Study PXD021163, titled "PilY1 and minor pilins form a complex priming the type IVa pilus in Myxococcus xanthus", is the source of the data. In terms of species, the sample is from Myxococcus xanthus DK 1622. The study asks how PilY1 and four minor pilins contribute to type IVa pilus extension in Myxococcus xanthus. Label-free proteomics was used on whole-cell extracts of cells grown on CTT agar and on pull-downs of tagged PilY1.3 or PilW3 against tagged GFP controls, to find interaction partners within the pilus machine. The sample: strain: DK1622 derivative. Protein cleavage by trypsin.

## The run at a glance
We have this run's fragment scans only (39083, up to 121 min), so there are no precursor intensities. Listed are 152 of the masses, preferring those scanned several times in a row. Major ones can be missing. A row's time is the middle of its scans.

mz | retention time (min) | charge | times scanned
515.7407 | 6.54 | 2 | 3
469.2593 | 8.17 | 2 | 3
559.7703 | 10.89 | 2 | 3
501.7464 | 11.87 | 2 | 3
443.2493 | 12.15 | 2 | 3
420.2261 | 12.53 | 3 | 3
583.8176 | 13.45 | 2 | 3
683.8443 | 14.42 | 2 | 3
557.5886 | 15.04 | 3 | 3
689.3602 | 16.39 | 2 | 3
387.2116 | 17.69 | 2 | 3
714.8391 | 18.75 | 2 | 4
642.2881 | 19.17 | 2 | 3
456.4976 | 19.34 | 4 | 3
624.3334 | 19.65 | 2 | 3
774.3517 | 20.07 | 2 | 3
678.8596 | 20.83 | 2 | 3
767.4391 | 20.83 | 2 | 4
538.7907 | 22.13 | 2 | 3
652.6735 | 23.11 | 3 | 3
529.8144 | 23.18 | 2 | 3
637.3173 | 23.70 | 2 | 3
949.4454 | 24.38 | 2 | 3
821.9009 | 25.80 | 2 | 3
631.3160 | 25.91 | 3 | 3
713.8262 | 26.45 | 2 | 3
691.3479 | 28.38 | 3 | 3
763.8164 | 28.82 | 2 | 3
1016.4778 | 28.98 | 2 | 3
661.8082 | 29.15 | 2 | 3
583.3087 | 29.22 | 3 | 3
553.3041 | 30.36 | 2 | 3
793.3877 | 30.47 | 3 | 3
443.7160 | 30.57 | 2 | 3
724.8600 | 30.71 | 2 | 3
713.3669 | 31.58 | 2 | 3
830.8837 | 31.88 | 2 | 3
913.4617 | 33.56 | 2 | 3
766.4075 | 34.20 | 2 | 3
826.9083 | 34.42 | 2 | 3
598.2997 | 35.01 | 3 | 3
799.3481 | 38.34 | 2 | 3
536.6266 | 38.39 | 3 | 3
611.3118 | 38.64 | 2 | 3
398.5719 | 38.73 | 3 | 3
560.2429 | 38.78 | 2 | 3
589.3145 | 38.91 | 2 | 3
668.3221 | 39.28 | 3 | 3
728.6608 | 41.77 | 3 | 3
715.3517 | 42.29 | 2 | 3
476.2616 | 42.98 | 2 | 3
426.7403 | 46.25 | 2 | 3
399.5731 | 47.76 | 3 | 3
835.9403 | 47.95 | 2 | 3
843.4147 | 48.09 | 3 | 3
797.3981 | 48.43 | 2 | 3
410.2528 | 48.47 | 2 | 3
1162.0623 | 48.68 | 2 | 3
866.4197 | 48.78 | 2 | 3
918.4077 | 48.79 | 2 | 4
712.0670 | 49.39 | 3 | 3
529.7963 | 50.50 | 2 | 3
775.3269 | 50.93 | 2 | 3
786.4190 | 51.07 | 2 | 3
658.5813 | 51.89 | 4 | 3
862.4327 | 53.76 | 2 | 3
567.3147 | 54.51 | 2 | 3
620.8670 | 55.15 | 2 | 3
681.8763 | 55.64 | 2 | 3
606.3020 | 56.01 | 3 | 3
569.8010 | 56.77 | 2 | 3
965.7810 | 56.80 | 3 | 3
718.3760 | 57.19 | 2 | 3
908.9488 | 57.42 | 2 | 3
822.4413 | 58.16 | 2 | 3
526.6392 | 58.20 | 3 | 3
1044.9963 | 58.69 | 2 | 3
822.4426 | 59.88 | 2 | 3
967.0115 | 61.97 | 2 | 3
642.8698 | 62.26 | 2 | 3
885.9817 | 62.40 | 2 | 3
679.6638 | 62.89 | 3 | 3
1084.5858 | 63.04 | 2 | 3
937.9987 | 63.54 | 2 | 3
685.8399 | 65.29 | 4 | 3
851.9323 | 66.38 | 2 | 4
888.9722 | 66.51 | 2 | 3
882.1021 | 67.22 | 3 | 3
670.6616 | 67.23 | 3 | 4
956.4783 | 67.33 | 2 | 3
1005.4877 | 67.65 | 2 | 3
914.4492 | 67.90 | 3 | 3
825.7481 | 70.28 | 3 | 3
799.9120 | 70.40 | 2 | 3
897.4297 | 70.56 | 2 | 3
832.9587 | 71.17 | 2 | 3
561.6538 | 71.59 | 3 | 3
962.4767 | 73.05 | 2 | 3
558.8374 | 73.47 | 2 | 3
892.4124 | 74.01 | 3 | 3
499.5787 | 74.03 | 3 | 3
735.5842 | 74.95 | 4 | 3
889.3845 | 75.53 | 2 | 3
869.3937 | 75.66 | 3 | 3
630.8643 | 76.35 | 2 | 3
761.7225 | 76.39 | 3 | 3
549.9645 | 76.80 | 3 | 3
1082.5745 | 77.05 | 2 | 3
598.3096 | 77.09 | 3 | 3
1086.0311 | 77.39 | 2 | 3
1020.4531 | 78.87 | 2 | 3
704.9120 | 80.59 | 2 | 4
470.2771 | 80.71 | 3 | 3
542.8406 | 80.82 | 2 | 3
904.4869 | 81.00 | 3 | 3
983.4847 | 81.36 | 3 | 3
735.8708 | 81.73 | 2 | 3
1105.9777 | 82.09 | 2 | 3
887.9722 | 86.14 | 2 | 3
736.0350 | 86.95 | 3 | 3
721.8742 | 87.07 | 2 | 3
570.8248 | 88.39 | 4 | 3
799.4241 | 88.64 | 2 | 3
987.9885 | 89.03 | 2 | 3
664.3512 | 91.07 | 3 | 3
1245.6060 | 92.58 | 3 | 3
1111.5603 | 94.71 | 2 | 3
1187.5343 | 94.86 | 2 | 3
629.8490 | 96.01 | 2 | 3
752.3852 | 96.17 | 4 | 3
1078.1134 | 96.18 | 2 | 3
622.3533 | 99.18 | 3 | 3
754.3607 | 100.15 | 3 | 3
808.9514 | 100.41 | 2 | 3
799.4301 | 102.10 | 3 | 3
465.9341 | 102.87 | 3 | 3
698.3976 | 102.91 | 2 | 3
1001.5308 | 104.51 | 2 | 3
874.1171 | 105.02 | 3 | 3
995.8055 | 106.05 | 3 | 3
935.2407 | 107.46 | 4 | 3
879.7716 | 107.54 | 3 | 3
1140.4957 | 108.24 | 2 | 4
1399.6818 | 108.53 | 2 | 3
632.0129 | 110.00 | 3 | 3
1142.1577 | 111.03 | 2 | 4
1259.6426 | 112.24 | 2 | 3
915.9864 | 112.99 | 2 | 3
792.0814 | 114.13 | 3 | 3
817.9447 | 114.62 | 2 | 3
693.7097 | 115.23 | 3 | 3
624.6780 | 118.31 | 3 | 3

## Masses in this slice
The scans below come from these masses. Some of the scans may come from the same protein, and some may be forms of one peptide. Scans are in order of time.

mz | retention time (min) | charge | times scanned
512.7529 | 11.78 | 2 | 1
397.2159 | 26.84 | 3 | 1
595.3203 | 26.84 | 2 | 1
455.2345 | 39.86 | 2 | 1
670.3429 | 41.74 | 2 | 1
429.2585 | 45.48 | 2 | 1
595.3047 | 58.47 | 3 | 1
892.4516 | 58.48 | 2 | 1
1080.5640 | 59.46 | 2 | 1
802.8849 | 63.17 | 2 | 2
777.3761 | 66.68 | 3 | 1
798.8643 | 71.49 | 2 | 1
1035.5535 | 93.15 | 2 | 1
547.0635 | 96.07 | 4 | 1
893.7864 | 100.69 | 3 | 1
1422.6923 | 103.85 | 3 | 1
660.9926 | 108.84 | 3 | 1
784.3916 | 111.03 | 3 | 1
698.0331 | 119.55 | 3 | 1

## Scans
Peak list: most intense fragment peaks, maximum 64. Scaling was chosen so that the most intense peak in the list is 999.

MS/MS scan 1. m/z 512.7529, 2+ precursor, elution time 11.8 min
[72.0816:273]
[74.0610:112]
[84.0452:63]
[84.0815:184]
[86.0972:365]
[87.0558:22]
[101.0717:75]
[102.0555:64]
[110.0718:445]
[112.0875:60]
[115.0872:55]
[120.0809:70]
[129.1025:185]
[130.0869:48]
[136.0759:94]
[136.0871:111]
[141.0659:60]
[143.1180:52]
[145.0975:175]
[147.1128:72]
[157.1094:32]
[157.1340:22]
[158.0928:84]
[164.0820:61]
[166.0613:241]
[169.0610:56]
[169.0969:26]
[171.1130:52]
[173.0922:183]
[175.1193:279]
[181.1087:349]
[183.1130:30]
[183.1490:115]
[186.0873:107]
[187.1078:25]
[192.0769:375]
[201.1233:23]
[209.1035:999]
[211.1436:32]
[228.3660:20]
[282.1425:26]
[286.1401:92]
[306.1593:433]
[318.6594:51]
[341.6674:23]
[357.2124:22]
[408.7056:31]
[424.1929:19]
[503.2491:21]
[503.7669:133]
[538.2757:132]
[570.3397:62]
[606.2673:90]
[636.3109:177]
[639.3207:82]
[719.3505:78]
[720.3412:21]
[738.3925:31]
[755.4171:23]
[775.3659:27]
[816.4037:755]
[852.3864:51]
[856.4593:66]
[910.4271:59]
Match: AHPLGENMR (99%)
Protein: Uncharacterized protein (MXAN_3953, Q1D5E0) (or a close relative)
Fragment annotation: immonium E-18 (84.0452), immonium L/I (86.0972), immonium N (87.0558), immonium E (102.0555), immonium H (110.0718), immonium R-17 (112.0875), int LG-28 (143.1180), y1-18 (157.1094), y1-17 (158.0928), int LG (171.1130), y1 (175.1193), a2 (181.1087), int PL-28 (183.1490), b2 (209.1035), int PL (211.1436), b3 (306.1593), y7^2+ (408.7056), y5 (606.2673), b7 (719.3505), y7 (816.4037)

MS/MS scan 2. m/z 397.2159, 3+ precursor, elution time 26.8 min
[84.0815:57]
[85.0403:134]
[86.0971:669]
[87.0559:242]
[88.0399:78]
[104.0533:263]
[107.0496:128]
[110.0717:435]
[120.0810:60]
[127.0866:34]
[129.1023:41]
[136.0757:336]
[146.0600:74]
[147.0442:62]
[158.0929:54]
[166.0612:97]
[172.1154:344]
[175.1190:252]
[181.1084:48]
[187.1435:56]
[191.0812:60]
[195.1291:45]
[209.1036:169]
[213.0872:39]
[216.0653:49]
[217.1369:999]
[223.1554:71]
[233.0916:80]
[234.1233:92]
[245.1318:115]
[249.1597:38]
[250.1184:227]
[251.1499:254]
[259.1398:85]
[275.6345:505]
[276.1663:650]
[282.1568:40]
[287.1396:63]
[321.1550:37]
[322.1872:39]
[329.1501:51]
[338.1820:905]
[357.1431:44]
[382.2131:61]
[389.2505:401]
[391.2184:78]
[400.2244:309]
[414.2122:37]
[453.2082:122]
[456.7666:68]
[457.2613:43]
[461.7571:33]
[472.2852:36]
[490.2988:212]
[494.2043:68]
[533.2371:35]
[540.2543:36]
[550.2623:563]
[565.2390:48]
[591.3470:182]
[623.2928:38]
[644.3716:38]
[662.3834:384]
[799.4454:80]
Match: NYLHATTLTR (99%)
Protein: Uncharacterized protein (MXAN_3953, Q1D5E0)
Fragment annotation: immonium L/I (86.0971), a1 (87.0559), immonium H (110.0717), immonium Y (136.0757), y1-17 (158.0929), y1 (175.1190), int HA-28 (181.1084), y3^2+ (195.1291), int HA (209.1036), int LH-28 (223.1554), a2 (250.1184), int LH (251.1499), y2-17 (259.1398), y2 (276.1663), int LHA (322.1872), y3 (389.2505), y7^2+ (400.2244), int YLH (414.2122), y8^2+ (456.7666), y4-18 (472.2852), y4 (490.2988), y5 (591.3470), y6-18 (644.3716), y6 (662.3834), y7 (799.4454)

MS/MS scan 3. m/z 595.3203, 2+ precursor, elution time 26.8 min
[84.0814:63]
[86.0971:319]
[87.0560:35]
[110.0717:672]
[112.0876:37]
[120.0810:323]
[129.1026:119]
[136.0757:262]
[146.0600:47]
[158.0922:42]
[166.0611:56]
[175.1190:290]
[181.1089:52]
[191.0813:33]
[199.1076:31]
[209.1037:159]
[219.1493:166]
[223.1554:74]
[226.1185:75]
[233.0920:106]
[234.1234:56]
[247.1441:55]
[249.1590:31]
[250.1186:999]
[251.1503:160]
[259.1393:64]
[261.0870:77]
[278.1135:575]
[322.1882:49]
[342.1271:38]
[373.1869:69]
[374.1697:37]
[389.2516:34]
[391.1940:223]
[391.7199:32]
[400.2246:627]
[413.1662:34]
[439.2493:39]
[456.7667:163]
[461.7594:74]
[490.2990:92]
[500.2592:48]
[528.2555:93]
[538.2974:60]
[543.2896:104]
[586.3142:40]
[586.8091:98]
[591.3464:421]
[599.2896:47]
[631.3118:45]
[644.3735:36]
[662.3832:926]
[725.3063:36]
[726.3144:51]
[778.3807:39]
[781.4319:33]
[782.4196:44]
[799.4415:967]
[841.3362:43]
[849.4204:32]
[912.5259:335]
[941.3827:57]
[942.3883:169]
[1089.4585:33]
Same neutral mass as scan 2, in a different charge state and at about the same time. The peaks in common include scan 2's y1, y3, y4, y5, y6, y7, y7^2+ and y8^2+.
Match: NYLHATTLTR (99%)
Protein: Uncharacterized protein (MXAN_3953, Q1D5E0)
Fragment annotation: immonium L/I (86.0971), a1 (87.0560), immonium H (110.0717), immonium R-17 (112.0876), immonium Y (136.0757), y1-17 (158.0922), y1 (175.1190), int HA-28 (181.1089), int HA (209.1037), int LH-28 (223.1554), a2 (250.1186), int LH (251.1503), y2-17 (259.1393), b2-17 (261.0870), b2 (278.1135), int LHA (322.1882), b3-18 (373.1869), b3-17 (374.1697), y3 (389.2516), b3 (391.1940), y7^2+ (400.2246), y8^2+ (456.7667), y4 (490.2990), a4 (500.2592), b4 (528.2555), y9^2+ (538.2974), p-18^2+ (586.3142), p-17^2+ (586.8091), y5 (591.3464), b5 (599.2896), y6-18 (644.3735), y6 (662.3832), y7-18 (781.4319), y7-17 (782.4196), y7 (799.4415), y8 (912.5259)

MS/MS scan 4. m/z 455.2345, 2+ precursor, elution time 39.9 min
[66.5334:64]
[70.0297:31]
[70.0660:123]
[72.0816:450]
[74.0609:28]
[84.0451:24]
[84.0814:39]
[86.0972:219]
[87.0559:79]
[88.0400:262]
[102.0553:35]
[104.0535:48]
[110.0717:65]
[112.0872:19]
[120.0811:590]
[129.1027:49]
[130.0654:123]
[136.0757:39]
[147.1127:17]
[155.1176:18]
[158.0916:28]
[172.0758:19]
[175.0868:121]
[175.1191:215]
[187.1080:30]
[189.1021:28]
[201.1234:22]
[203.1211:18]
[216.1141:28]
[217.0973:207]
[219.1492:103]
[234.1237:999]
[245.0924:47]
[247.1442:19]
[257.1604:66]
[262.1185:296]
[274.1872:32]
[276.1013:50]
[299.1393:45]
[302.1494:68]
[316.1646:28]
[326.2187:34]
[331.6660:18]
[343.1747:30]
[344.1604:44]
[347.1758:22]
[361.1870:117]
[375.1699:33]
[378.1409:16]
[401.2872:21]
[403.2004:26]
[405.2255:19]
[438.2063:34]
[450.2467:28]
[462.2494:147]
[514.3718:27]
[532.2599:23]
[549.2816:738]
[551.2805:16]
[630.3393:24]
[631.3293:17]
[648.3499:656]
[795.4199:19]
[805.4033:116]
Match: NFVSGMVR (99%)
Protein: Uncharacterized protein (MXAN_3953, Q1D5E0)
Fragment annotation: immonium V (72.0816), a1 (87.0559), immonium M (104.0535), immonium R-17 (112.0872), immonium F (120.0811), y1-17 (158.0916), y1 (175.1191), int VS (187.1080), int FV-28 (219.1492), a2 (234.1237), b2-17 (245.0924), int FV (247.1442), y2-17 (257.1604), b2 (262.1185), y2 (274.1872), int SGM (276.1013), y6-17^2+ (316.1646), b3-18 (343.1747), b3-17 (344.1604), b3 (361.1870), int VSGM (375.1699), y3 (405.2255), y4 (462.2494), y5-17 (532.2599), y5 (549.2816), y6-18 (630.3393), y6-17 (631.3293), y6 (648.3499), y7 (795.4199)

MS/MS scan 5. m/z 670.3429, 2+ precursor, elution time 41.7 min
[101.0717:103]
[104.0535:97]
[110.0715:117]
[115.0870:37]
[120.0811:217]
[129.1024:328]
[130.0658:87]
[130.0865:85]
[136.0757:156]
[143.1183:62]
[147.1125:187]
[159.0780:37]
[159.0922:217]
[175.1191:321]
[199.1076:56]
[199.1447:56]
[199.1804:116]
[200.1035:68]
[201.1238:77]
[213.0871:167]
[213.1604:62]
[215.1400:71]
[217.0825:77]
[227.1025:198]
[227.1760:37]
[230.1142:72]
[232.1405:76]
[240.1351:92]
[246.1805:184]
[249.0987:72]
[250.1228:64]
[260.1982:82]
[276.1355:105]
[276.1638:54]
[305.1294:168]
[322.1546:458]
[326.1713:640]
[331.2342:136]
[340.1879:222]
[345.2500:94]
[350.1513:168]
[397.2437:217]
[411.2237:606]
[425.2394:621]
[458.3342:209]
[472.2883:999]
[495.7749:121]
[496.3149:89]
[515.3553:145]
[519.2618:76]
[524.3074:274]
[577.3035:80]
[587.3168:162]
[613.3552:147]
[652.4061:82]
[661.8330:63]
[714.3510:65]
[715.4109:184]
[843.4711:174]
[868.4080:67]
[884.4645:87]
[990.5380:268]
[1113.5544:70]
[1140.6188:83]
Match: WYFQKDPTVR (99%)
Protein: Uncharacterized protein (MXAN_3953, Q1D5E0)
Fragment annotation: immonium Q (101.0717), immonium F (120.0811), immonium Y (136.0757), immonium W (159.0922), y1 (175.1191), a2 (322.1546), b2 (350.1513), y4 (472.2883), y8^2+ (495.7749), y9^2+ (577.3035), y5 (587.3168), p-17^2+ (661.8330), y6 (715.4109), y7 (843.4711), b6 (868.4080), y8 (990.5380)

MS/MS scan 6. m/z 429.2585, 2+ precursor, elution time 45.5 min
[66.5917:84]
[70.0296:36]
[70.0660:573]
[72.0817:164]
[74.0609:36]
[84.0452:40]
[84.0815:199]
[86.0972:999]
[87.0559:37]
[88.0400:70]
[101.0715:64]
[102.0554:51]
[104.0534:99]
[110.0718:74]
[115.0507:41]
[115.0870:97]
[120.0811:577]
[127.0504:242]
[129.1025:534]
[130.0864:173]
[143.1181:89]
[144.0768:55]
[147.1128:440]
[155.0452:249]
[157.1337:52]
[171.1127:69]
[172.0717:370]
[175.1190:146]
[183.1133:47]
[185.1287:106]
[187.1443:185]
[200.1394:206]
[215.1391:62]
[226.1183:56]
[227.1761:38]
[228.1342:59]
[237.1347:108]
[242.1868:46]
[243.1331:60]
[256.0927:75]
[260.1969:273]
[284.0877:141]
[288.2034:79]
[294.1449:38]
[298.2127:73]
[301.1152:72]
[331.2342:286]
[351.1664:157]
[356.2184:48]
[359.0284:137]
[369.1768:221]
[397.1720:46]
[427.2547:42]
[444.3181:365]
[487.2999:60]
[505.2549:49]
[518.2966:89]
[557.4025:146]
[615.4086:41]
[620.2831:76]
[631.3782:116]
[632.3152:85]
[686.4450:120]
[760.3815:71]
Match: GNELLALK (99%)
Protein: Uncharacterized protein (MXAN_3953, Q1D5E0)
Fragment annotation: immonium E-18 (84.0452), immonium K-17 (84.0815), immonium L/I (86.0972), immonium N (87.0559), immonium E (102.0554), y1-18 (129.1025), y1-17 (130.0864), a2 (144.0768), y1 (147.1128), b2-17 (155.0452), b2 (172.0717), y2-18 (242.1868), y2 (260.1969), b3-17 (284.0877), int LLA (298.2127), b3 (301.1152), y3 (331.2342), int ELL (356.2184), b4-17 (397.1720), int ELLA (427.2547), y4 (444.3181), y5 (557.4025), y6 (686.4450)

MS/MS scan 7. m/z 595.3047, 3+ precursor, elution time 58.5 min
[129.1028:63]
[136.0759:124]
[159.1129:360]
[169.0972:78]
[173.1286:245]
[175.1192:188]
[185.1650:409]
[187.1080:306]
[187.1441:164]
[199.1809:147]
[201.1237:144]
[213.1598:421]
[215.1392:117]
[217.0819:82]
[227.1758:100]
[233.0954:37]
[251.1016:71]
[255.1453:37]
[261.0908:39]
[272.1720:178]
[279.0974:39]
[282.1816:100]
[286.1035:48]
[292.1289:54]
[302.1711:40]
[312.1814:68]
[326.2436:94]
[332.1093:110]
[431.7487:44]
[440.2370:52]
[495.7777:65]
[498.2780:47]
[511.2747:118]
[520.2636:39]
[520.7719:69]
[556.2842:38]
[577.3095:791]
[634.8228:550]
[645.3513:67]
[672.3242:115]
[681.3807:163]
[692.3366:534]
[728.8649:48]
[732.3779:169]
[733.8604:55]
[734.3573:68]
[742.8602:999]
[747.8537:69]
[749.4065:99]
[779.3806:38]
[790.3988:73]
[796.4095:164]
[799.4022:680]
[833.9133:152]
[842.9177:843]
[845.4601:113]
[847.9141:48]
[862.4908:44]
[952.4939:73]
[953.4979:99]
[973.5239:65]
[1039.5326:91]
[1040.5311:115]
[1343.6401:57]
Match: VSLTDDYQLSFSRPR (99%)
Protein: Uncharacterized protein (MXAN_3953, Q1D5E0)
Fragment annotation: immonium Y (136.0759), a2 (159.1129), b2-18 (169.0972), int SL-28 (173.1286), y1 (175.1192), b2 (187.1080), int LT-28 (187.1441), int SL (201.1237), int LT (215.1392), int TD (217.0819), int DY-28 (251.1016), y2-17 (255.1453), y2 (272.1720), int DY (279.0974), b3-18 (282.1816), int YQ (292.1289), int SLT (302.1711), int TDD (332.1093), y7^2+ (431.7487), y8^2+ (495.7777), y4-17 (498.2780), y9^2+ (577.3095), y10^2+ (634.8228), y5-17 (645.3513), y11^2+ (692.3366), y6-17 (732.3779), y12-18^2+ (733.8604), y12-18^2+ iso1 (734.3573), y12^2+ (742.8602), y6 (749.4065), y13-18^2+ (790.3988), y13^2+ (799.4022), y14-18^2+ (833.9133), y14^2+ (842.9177), y7-17 (845.4601), y7 (862.4908), y8-17 (973.5239)
Another precursor seems to contribute: VLLLSSESGVDGLAQHR/3 at m/z 594.32, with b2 (213.1598), b3 (326.2436), y3 (440.2370), y4 (511.2747), y6 (681.3807), y7 (796.4095), y9 (952.4939), y10 (1039.5326)

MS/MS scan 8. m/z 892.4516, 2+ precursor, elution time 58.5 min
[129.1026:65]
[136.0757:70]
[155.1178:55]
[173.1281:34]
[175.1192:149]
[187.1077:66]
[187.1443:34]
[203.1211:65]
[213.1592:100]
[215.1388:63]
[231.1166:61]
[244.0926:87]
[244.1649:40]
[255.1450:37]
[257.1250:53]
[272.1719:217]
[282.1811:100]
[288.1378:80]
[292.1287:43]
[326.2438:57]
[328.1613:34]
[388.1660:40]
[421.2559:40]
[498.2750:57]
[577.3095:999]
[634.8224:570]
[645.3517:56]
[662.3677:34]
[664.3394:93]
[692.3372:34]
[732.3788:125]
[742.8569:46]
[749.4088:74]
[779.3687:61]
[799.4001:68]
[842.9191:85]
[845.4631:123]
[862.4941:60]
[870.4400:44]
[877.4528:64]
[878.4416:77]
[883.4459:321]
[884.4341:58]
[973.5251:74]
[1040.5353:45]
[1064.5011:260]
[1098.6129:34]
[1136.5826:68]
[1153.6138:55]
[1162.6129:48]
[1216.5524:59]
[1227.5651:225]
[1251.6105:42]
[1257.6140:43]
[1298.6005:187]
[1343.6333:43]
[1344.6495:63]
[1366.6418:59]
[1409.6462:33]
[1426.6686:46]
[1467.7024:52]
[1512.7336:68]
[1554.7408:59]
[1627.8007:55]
The same neutral mass as scan 7, in a different charge state and at about the same time. The peaks in common include that scan's y6, y7, y9^2+, y10^2+, y11^2+, y12^2+, y13^2+ and y14^2+.
Match: VSLTDDYQLSFSRPR (99%)
Protein: Uncharacterized protein (MXAN_3953, Q1D5E0)
Fragment annotation: immonium Y (136.0757), y1 (175.1192), b2 (187.1077), int LT-28 (187.1443), int LT (215.1388), y2-17 (255.1450), y2 (272.1719), b3-18 (282.1811), int YQ (292.1287), y4-17 (498.2750), y9^2+ (577.3095), y10^2+ (634.8224), y5-17 (645.3517), y5 (662.3677), y11^2+ (692.3372), y6-17 (732.3788), y12^2+ (742.8569), y6 (749.4088), y13^2+ (799.4001), y14^2+ (842.9191), y7-17 (845.4631), y7 (862.4941), p-18^2+ (883.4459), y8-17 (973.5251), y9-17 (1136.5826), y9 (1153.6138), y11-17 (1366.6418), b13 (1512.7336)
Another precursor seems to contribute: VMGAQAYGEVDQDFVR/2 at m/z 892.92, with b2 (231.1166), b3 (288.1378), y3 (421.2559), y5 (664.3394), y6 (779.3687), y7 (878.4416), y9 (1064.5011), y10 (1227.5651), y11 (1298.6005), y12 (1426.6686)

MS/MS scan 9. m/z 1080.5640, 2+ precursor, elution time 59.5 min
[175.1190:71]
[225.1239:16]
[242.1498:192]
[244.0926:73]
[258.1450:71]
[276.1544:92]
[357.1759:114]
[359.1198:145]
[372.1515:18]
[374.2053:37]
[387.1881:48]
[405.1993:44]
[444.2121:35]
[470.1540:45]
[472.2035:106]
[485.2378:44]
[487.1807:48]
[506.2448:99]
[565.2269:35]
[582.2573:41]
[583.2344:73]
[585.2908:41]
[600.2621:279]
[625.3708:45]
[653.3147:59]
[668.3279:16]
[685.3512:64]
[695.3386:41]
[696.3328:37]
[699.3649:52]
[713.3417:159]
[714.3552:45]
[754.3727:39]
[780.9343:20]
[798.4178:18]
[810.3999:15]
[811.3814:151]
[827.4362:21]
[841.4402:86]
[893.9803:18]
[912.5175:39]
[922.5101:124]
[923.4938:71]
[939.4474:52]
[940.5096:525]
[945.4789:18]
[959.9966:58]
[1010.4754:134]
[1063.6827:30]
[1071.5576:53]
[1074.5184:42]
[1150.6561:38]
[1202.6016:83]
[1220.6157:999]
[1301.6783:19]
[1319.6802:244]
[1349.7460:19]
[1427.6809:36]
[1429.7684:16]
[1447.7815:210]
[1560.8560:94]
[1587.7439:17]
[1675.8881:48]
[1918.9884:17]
Match: LQDQDIKVPLAQGTFTEEK (99%)
Protein: Uncharacterized protein (MXAN_3953, Q1D5E0)
Fragment annotation: b2-17 (225.1239), b2 (242.1498), int QD (244.0926), y2-18 (258.1450), y2 (276.1544), b3 (357.1759), int DQD (359.1198), int QDQ (372.1515), y3-18 (387.1881), y3 (405.1993), int DQDI (472.2035), b4 (485.2378), int QDQD (487.1807), y4 (506.2448), b5-18 (582.2573), b5-17 (583.2344), b5 (600.2621), y5 (653.3147), a6 (685.3512), b6-18 (695.3386), b6 (713.3417), y6 (754.3727), y14^2+ (780.9343), y7 (811.3814), b7 (841.4402), a8 (912.5175), b8-18 (922.5101), b8-17 (923.4938), y8 (939.4474), b8 (940.5096), y17^2+ (959.9966), y9 (1010.4754), p-18^2+ (1071.5576), b10 (1150.6561), y11-18 (1202.6016), y11 (1220.6157), y12-18 (1301.6783), y12 (1319.6802), b12 (1349.7460), y13-18 (1429.7684), y13 (1447.7815), y14 (1560.8560), y15 (1675.8881), y17 (1918.9884)

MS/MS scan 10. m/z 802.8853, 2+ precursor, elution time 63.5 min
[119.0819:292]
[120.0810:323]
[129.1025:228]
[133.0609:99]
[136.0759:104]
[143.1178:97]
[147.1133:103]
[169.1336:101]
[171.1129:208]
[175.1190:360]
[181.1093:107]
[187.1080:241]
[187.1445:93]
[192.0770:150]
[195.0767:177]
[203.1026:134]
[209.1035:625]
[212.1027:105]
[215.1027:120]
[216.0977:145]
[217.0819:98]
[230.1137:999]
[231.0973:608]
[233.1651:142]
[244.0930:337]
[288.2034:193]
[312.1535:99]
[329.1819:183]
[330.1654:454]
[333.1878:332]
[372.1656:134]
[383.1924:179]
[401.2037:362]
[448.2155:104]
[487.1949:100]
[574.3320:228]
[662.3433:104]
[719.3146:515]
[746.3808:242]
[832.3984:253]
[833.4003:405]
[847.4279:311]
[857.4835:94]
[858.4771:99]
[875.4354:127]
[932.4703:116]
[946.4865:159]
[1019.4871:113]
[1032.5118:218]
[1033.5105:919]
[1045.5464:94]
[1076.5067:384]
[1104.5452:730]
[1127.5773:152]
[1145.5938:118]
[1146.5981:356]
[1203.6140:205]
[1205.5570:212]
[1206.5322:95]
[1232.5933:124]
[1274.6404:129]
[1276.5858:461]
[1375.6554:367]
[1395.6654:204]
Match: TQVAEGFEYEYLR (99%)
Protein: Uncharacterized protein (MXAN_3953, Q1D5E0)
Fragment annotation: immonium F (120.0810), immonium Y (136.0759), y1 (175.1190), b2-18 (212.1027), b2 (230.1137), y2 (288.2034), b3-17 (312.1535), b3 (329.1819), b4-17 (383.1924), y7 (1019.4871), y8 (1076.5067), y9 (1205.5570), y10 (1276.5858), y11 (1375.6554)
Another precursor seems to contribute: TEVAVAWTGDISQAR/2 at m/z 802.41, with b2 (231.0973), b3 (330.1654), b4 (401.2037), y5 (574.3320), y7 (746.3808), y8 (847.4279), y9 (1033.5105), y10 (1104.5452), y11 (1203.6140)

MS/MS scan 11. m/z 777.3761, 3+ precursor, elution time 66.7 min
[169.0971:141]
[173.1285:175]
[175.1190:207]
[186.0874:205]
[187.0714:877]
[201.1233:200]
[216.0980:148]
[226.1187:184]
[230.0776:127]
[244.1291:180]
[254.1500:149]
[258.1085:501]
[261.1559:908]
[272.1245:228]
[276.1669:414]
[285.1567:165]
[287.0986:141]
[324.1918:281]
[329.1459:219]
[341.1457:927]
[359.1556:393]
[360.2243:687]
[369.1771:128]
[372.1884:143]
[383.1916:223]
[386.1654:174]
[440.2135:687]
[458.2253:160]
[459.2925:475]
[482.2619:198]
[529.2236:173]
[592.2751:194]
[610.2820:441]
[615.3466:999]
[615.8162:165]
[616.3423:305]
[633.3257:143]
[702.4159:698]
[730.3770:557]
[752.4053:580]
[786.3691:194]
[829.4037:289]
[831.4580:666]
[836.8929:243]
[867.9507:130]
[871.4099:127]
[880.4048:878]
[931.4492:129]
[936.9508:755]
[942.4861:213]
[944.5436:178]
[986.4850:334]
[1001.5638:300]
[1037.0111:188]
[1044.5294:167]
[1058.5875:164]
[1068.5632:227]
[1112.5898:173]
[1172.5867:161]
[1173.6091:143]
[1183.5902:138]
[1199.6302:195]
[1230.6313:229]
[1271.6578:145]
Match: DAATVISTMQEDMGKHPIETR (99%)
Protein: Uncharacterized protein (MXAN_3953, Q1D5E0)
Fragment annotation: int TV-28 (173.1285), y1 (175.1190), b2 (187.0714), int TV (201.1233), int AAT-18 (226.1187), int AAT (244.1291), b3 (258.1085), y2 (276.1669), b4-18 (341.1457), b4 (359.1556), b5-18 (440.2135), b5 (458.2253), y5 (615.3466), y6 (752.4053), y13^2+ (786.3691), y14^2+ (836.8929), y15-18^2+ (871.4099), y15^2+ (880.4048), y16^2+ (936.9508), y17^2+ (986.4850), y18^2+ (1037.0111), y9 (1068.5632), y10 (1183.5902)

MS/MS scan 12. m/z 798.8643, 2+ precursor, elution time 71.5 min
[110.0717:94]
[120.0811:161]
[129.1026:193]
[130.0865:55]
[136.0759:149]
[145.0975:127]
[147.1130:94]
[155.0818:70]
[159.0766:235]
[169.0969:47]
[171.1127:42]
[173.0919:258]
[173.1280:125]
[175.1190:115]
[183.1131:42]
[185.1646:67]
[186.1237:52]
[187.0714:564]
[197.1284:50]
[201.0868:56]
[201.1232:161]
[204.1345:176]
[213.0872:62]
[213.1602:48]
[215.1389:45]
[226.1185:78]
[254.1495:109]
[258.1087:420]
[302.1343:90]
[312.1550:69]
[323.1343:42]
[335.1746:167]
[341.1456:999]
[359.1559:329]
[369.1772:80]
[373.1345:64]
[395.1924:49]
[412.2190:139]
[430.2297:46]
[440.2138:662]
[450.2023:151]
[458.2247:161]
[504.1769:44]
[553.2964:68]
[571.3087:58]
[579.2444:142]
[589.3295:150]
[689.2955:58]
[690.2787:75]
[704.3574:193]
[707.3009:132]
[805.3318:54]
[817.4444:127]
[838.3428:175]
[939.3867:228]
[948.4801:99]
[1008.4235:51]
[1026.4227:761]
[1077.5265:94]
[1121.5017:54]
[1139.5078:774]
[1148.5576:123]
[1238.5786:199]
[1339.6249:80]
Compared with scan 11, the neutral mass is about 733.39 Da lighter. Recurring here: that scan's b2, b3, b4 and b5. Shifted by that mass: that scan's y9 to 335.1746 (y3 here), y10 to 450.2023 (y4 here).
Match: DAATVISTMQEDMGK (99%)
Protein: Uncharacterized protein (MXAN_3953, Q1D5E0)
Fragment annotation: y1-18 (129.1026), y1-17 (130.0865), int AT-28 (145.0975), y1 (147.1130), int AT-18 (155.0818), a2 (159.0766), int AT (173.0919), int TV-28 (173.1280), int TV-18 (183.1131), int VI-28 (185.1646), y2-18 (186.1237), b2 (187.0714), int TV (201.1232), y2 (204.1345), int VI (213.1602), b3 (258.1087), y3 (335.1746), b4-18 (341.1456), b4 (359.1559), int QED (373.1345), a5 (430.2297), b5-18 (440.2138), y4 (450.2023), b5 (458.2247), int MQED (504.1769), b6-18 (553.2964), b6 (571.3087), y5 (579.2444), y6-18 (689.2955), y6-17 (690.2787), y6 (707.3009), y7 (838.3428), y8 (939.3867), y9 (1026.4227), y10-18 (1121.5017), y10 (1139.5078), y11 (1238.5786), y12 (1339.6249)

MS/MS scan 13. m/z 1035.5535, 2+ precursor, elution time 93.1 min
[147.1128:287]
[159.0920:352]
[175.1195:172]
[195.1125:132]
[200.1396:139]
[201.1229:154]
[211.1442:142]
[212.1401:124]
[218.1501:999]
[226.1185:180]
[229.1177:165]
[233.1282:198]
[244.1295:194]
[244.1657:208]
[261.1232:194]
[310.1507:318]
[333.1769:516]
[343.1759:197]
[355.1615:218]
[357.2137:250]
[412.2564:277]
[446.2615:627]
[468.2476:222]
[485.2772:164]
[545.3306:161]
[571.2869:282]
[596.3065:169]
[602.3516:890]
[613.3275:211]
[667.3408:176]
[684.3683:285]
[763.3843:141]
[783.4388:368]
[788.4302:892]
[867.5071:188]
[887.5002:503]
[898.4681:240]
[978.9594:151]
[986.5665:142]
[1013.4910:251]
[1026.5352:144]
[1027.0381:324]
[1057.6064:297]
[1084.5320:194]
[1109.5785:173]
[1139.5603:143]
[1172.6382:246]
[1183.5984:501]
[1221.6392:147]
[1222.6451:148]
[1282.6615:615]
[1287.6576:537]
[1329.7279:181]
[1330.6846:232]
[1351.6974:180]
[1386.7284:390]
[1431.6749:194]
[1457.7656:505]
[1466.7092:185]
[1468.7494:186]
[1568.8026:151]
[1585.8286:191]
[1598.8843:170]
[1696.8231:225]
Match: KDLQQAVDDAVVWGVLDAK (90%)
Protein: Uncharacterized protein (MXAN_3953, Q1D5E0)
Fragment annotation: y1 (147.1128), immonium W (159.0920), y2-18 (200.1396), y2-17 (201.1229), y2 (218.1501), b2-18 (226.1185), int DL (229.1177), b2 (244.1295), y3 (333.1769), int VWG (343.1759), b3 (357.2137), y4 (446.2615), b4-17 (468.2476), b4 (485.2772), y5 (545.3306), b5-17 (596.3065), y6 (602.3516), b5 (613.3275), b6-17 (667.3408), b6 (684.3683), b14^2+ (763.3843), b7 (783.4388), y7 (788.4302), y8 (887.5002), b8 (898.4681), y9 (986.5665), b9 (1013.4910), p-18^2+ (1026.5352), p-17^2+ (1027.0381), y10 (1057.6064), b10 (1084.5320), y11 (1172.6382), b11 (1183.5984), b12 (1282.6615), y12 (1287.6576), y13 (1386.7284), y14 (1457.7656), b13 (1468.7494), y15-17 (1568.8026), y15 (1585.8286)

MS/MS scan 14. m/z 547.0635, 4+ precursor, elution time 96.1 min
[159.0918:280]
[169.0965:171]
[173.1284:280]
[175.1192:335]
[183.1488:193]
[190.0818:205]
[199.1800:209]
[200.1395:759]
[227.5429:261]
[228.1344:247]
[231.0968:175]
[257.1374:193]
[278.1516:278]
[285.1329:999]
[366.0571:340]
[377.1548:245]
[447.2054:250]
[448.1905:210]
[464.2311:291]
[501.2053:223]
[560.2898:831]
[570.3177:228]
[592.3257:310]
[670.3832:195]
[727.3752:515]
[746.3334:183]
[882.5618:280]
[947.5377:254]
Match: FHESLLKGNLVELLKWMK (90%)
Protein: Uncharacterized protein (MXAN_3953, Q1D5E0)
Fragment annotation: immonium W (159.0918), int NL-28 (200.1395), int NL (228.1344), a2 (257.1374), y2 (278.1516), b2 (285.1329), y3-17 (447.2054), y3 (464.2311), b4 (501.2053), b10^2+ (570.3177), y4 (592.3257), b6 (727.3752), y7 (947.5377)

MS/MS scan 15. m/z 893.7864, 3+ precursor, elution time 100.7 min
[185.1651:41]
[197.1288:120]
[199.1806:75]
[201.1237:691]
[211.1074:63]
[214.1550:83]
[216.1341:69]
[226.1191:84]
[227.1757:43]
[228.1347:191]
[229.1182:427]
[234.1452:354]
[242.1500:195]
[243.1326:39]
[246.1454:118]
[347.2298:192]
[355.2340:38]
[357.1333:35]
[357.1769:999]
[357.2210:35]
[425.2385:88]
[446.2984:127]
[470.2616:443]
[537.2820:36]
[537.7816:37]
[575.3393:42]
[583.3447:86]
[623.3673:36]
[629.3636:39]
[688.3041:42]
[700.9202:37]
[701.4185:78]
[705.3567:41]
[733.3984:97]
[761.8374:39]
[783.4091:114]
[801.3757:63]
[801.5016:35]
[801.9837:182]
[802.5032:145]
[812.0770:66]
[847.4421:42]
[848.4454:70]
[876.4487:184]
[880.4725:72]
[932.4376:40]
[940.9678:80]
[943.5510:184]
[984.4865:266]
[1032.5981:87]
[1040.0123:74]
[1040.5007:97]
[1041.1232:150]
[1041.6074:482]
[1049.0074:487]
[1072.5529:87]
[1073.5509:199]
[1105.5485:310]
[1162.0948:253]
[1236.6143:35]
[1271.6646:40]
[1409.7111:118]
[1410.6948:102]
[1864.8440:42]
Match: DLQLIESEWRPGGGNFSFAEVISK (99%)
Protein: Uncharacterized protein (MXAN_3953, Q1D5E0)
Fragment annotation: int LI-28 (199.1806), a2 (201.1237), b2-18 (211.1074), int LQ-28 (214.1550), y2-18 (216.1341), int LI (227.1757), b2 (229.1182), y2 (234.1452), int LQ (242.1500), int IE (243.1326), y3 (347.2298), int LQL (355.2340), b3 (357.1769), y4 (446.2984), b4 (470.2616), y5 (575.3393), b5 (583.3447), y14^2+ (705.3567), y15^2+ (783.4091), y16^2+ (876.4487), y8 (880.4725), y17^2+ (940.9678), y18^2+ (984.4865), y19-17^2+ (1040.5007), y19^2+ (1049.0074), y20^2+ (1105.5485), y21^2+ (1162.0948), y14 (1409.7111)

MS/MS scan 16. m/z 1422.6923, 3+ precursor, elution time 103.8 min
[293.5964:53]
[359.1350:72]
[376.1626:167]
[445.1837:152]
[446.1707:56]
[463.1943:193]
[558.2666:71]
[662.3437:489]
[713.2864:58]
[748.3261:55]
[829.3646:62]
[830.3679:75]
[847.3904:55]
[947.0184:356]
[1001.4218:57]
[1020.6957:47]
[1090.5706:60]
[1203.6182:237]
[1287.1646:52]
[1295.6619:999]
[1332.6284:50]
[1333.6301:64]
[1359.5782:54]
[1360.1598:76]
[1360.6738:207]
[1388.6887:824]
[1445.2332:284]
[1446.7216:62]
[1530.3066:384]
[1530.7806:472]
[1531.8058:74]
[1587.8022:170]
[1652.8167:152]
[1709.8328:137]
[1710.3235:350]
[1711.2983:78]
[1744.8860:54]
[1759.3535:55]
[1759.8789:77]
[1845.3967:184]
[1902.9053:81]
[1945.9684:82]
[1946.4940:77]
Match: NFNSLGDVDEN[+0.9840]GIIGEPSPESAEPGPRPQLLLGSDIGWMR picked at isotope +1 (90%)
Protein: Uncharacterized protein (MXAN_3953, Q1D5E0)
Fragment annotation: b3-17 (359.1350), b3 (376.1626), b4-18 (445.1837), b4-17 (446.1707), b4 (463.1943), b5-18 (558.2666), y5 (662.3437), b7 (748.3261), b8-17 (830.3679), b8 (847.3904), y17^2+ (947.0184), y20^2+ (1090.5706), y22^2+ (1203.6182), y24^2+ (1295.6619), b13-17 (1359.5782), y26^2+ (1388.6887), y27^2+ (1445.2332), y30^2+ (1587.8022), y32^2+ (1709.8328), y32^2+ iso1 (1710.3235), y33^2+ (1759.3535), y35^2+ (1845.3967)

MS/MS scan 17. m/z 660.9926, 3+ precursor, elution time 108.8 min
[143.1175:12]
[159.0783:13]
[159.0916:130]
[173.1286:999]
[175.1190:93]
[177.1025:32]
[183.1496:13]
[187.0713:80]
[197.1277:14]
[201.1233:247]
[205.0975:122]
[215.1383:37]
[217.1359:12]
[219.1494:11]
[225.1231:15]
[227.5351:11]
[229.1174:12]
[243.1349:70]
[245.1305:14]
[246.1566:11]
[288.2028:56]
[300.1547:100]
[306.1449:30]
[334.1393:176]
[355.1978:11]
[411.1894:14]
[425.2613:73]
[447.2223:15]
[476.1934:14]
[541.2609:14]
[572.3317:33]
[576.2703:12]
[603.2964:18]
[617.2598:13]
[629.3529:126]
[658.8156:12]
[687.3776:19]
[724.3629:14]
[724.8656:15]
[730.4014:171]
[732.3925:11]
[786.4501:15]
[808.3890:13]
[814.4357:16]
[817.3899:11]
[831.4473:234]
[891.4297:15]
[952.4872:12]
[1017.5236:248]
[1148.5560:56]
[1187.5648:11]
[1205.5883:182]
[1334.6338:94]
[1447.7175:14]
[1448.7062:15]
Match: TVFGELEGMWTTGFHLR (99%)
Protein: Uncharacterized protein (MXAN_3953, Q1D5E0)
Fragment annotation: int TG (159.0783), immonium W (159.0916), a2 (173.1286), y1 (175.1190), int FG-28 (177.1025), int GE (187.0713), b2 (201.1233), int FG (205.0975), int EL-28 (215.1383), int EL-18 (225.1231), int EL (243.1349), y2 (288.2028), int GEL (300.1547), int TGF (306.1449), int FGE (334.1393), y3 (425.2613), int FGEL (447.2223), int GMWT (476.1934), y4 (572.3317), y10^2+ (603.2964), y5 (629.3529), y11-18^2+ (658.8156), y12^2+ (724.3629), y12^2+ iso1 (724.8656), y6 (730.4014), y14-18^2+ (808.3890), y14^2+ (817.3899), y7 (831.4473), y8 (1017.5236), y9 (1148.5560), y10-18 (1187.5648), y10 (1205.5883), y11 (1334.6338), y12 (1447.7175)

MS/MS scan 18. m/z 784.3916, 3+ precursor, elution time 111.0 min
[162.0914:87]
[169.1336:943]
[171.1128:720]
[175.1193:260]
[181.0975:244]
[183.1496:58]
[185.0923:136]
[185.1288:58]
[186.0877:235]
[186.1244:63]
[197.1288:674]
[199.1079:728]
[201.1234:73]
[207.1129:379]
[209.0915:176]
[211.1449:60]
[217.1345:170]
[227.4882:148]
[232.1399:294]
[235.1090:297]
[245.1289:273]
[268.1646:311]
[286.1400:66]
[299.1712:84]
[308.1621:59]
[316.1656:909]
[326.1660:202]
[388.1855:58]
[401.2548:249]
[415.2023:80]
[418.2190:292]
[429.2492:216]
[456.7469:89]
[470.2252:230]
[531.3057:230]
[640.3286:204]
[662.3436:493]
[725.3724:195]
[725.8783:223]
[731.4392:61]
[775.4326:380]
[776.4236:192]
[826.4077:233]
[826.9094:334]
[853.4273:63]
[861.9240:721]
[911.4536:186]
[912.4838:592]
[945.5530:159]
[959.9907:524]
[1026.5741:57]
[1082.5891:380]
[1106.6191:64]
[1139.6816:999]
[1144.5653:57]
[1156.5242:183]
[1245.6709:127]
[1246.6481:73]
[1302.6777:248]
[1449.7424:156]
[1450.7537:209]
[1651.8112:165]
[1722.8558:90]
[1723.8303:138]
Match: FSPTPVASDFGYGLHLMLWGR (99%)
Protein: Uncharacterized protein (MXAN_3953, Q1D5E0)
Fragment annotation: y1 (175.1193), a2 (207.1129), y2 (232.1399), b2 (235.1090), int PVA (268.1646), int SPT (286.1400), b4-18 (415.2023), y3 (418.2190), y7^2+ (456.7469), int PVASD (470.2252), y4 (531.3057), y5 (662.3436), y12^2+ (725.3724), y12^2+ iso1 (725.8783), y6 (775.4326), y14^2+ (826.4077), y14^2+ iso1 (826.9094), y15-17^2+ (853.4273), y15^2+ (861.9240), y16^2+ (911.4536), y7 (912.4838), y17^2+ (959.9907), y9 (1082.5891), y10 (1245.6709), y11 (1302.6777), y12 (1449.7424), y12 iso1 (1450.7537), y14 (1651.8112), y15 (1722.8558)

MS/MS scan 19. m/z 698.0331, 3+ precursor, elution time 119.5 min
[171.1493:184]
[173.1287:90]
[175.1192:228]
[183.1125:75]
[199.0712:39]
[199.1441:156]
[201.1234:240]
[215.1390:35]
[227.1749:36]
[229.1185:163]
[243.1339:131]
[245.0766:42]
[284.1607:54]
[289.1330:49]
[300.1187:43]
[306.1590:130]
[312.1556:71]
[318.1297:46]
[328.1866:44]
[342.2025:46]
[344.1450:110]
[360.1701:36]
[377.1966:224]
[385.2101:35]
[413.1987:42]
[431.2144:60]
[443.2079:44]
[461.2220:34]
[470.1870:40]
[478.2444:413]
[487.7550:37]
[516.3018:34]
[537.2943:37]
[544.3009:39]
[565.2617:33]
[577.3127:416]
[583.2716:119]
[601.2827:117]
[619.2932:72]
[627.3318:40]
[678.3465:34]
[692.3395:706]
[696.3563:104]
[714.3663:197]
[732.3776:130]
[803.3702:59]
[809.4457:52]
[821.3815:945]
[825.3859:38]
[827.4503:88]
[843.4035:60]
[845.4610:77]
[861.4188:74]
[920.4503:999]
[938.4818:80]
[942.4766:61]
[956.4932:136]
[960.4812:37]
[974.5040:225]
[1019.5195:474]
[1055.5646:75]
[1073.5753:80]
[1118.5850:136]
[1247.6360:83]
Match: LSETSTLLEVVVEDVTAMR (99%)
Protein: Uncharacterized protein (MXAN_3953, Q1D5E0)
Fragment annotation: int VV-28 (171.1493), a2 (173.1287), y1 (175.1192), b2-18 (183.1125), int VV (199.1441), b2 (201.1234), int TL (215.1390), int LL (227.1749), int EV (229.1185), int LE (243.1339), int ED (245.0766), y2-17 (289.1330), int SET-18 (300.1187), y2 (306.1590), b3-18 (312.1556), int SET (318.1297), int EVV (328.1866), int LEV (342.2025), int VED (344.1450), y3-17 (360.1701), y3 (377.1966), b4-18 (413.1987), b4 (431.2144), y4-17 (461.2220), y4 (478.2444), y5 (577.3127), b6-18 (601.2827), b6 (619.2932), y6 (692.3395), b7-18 (714.3663), b7 (732.3776), y7-18 (803.3702), y7 (821.3815), b8-18 (827.4503), b8 (845.4610), y8 (920.4503), b9-18 (956.4932), b9 (974.5040), y9 (1019.5195), b10-18 (1055.5646), b10 (1073.5753), y10 (1118.5850), y11 (1247.6360)

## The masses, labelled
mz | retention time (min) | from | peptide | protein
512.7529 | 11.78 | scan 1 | AHPLGENMR | Uncharacterized protein (Q1D5E0) (or a close relative)
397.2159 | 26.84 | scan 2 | NYLHATTLTR | Uncharacterized protein (Q1D5E0)
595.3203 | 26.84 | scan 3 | NYLHATTLTR | Uncharacterized protein (Q1D5E0)
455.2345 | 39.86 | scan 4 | NFVSGMVR | Uncharacterized protein (Q1D5E0)
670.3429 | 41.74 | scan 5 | WYFQKDPTVR | Uncharacterized protein (Q1D5E0)
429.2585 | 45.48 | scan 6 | GNELLALK | Uncharacterized protein (Q1D5E0)
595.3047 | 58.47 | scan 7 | VSLTDDYQLSFSRPR | Uncharacterized protein (Q1D5E0)
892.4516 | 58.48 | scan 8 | VSLTDDYQLSFSRPR | Uncharacterized protein (Q1D5E0)
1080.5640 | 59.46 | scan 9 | LQDQDIKVPLAQGTFTEEK | Uncharacterized protein (Q1D5E0)
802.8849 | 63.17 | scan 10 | TQVAEGFEYEYLR | Uncharacterized protein (Q1D5E0)
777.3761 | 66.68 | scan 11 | DAATVISTMQEDMGKHPIETR | Uncharacterized protein (Q1D5E0)
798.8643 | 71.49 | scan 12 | DAATVISTMQEDMGK | Uncharacterized protein (Q1D5E0)
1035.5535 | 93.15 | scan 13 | KDLQQAVDDAVVWGVLDAK | Uncharacterized protein (Q1D5E0)
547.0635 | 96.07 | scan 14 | FHESLLKGNLVELLKWMK | Uncharacterized protein (Q1D5E0)
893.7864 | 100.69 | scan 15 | DLQLIESEWRPGGGNFSFAEVISK | Uncharacterized protein (Q1D5E0)
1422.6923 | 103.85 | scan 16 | NFNSLGDVDEN[+0.9840]GIIGEPSPESAEPGPRPQLLLGSDIGWMR picked at isotope +1 | Uncharacterized protein (Q1D5E0)
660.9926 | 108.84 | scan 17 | TVFGELEGMWTTGFHLR | Uncharacterized protein (Q1D5E0)
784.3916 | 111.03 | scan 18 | FSPTPVASDFGYGLHLMLWGR | Uncharacterized protein (Q1D5E0)
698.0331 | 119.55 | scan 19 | LSETSTLLEVVVEDVTAMR | Uncharacterized protein (Q1D5E0)

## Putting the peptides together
- Scans 1, 2, 3, 4, 5, 6, 7, 8, 9, 10, 11, 12, 13, 14, 15, 16, 17, 18 and 19: 17 peptides of Uncharacterized protein (MXAN_3953, Q1D5E0). These scans cover residues 96-114, 139-178, 213-221, 280-287, 298-312, 436-485, 498-507, 575-595, 602-641, 725-734, 739-762, 772-779 and 795-811 of its 857 residues. 1 of the peptides could also come from a close relative.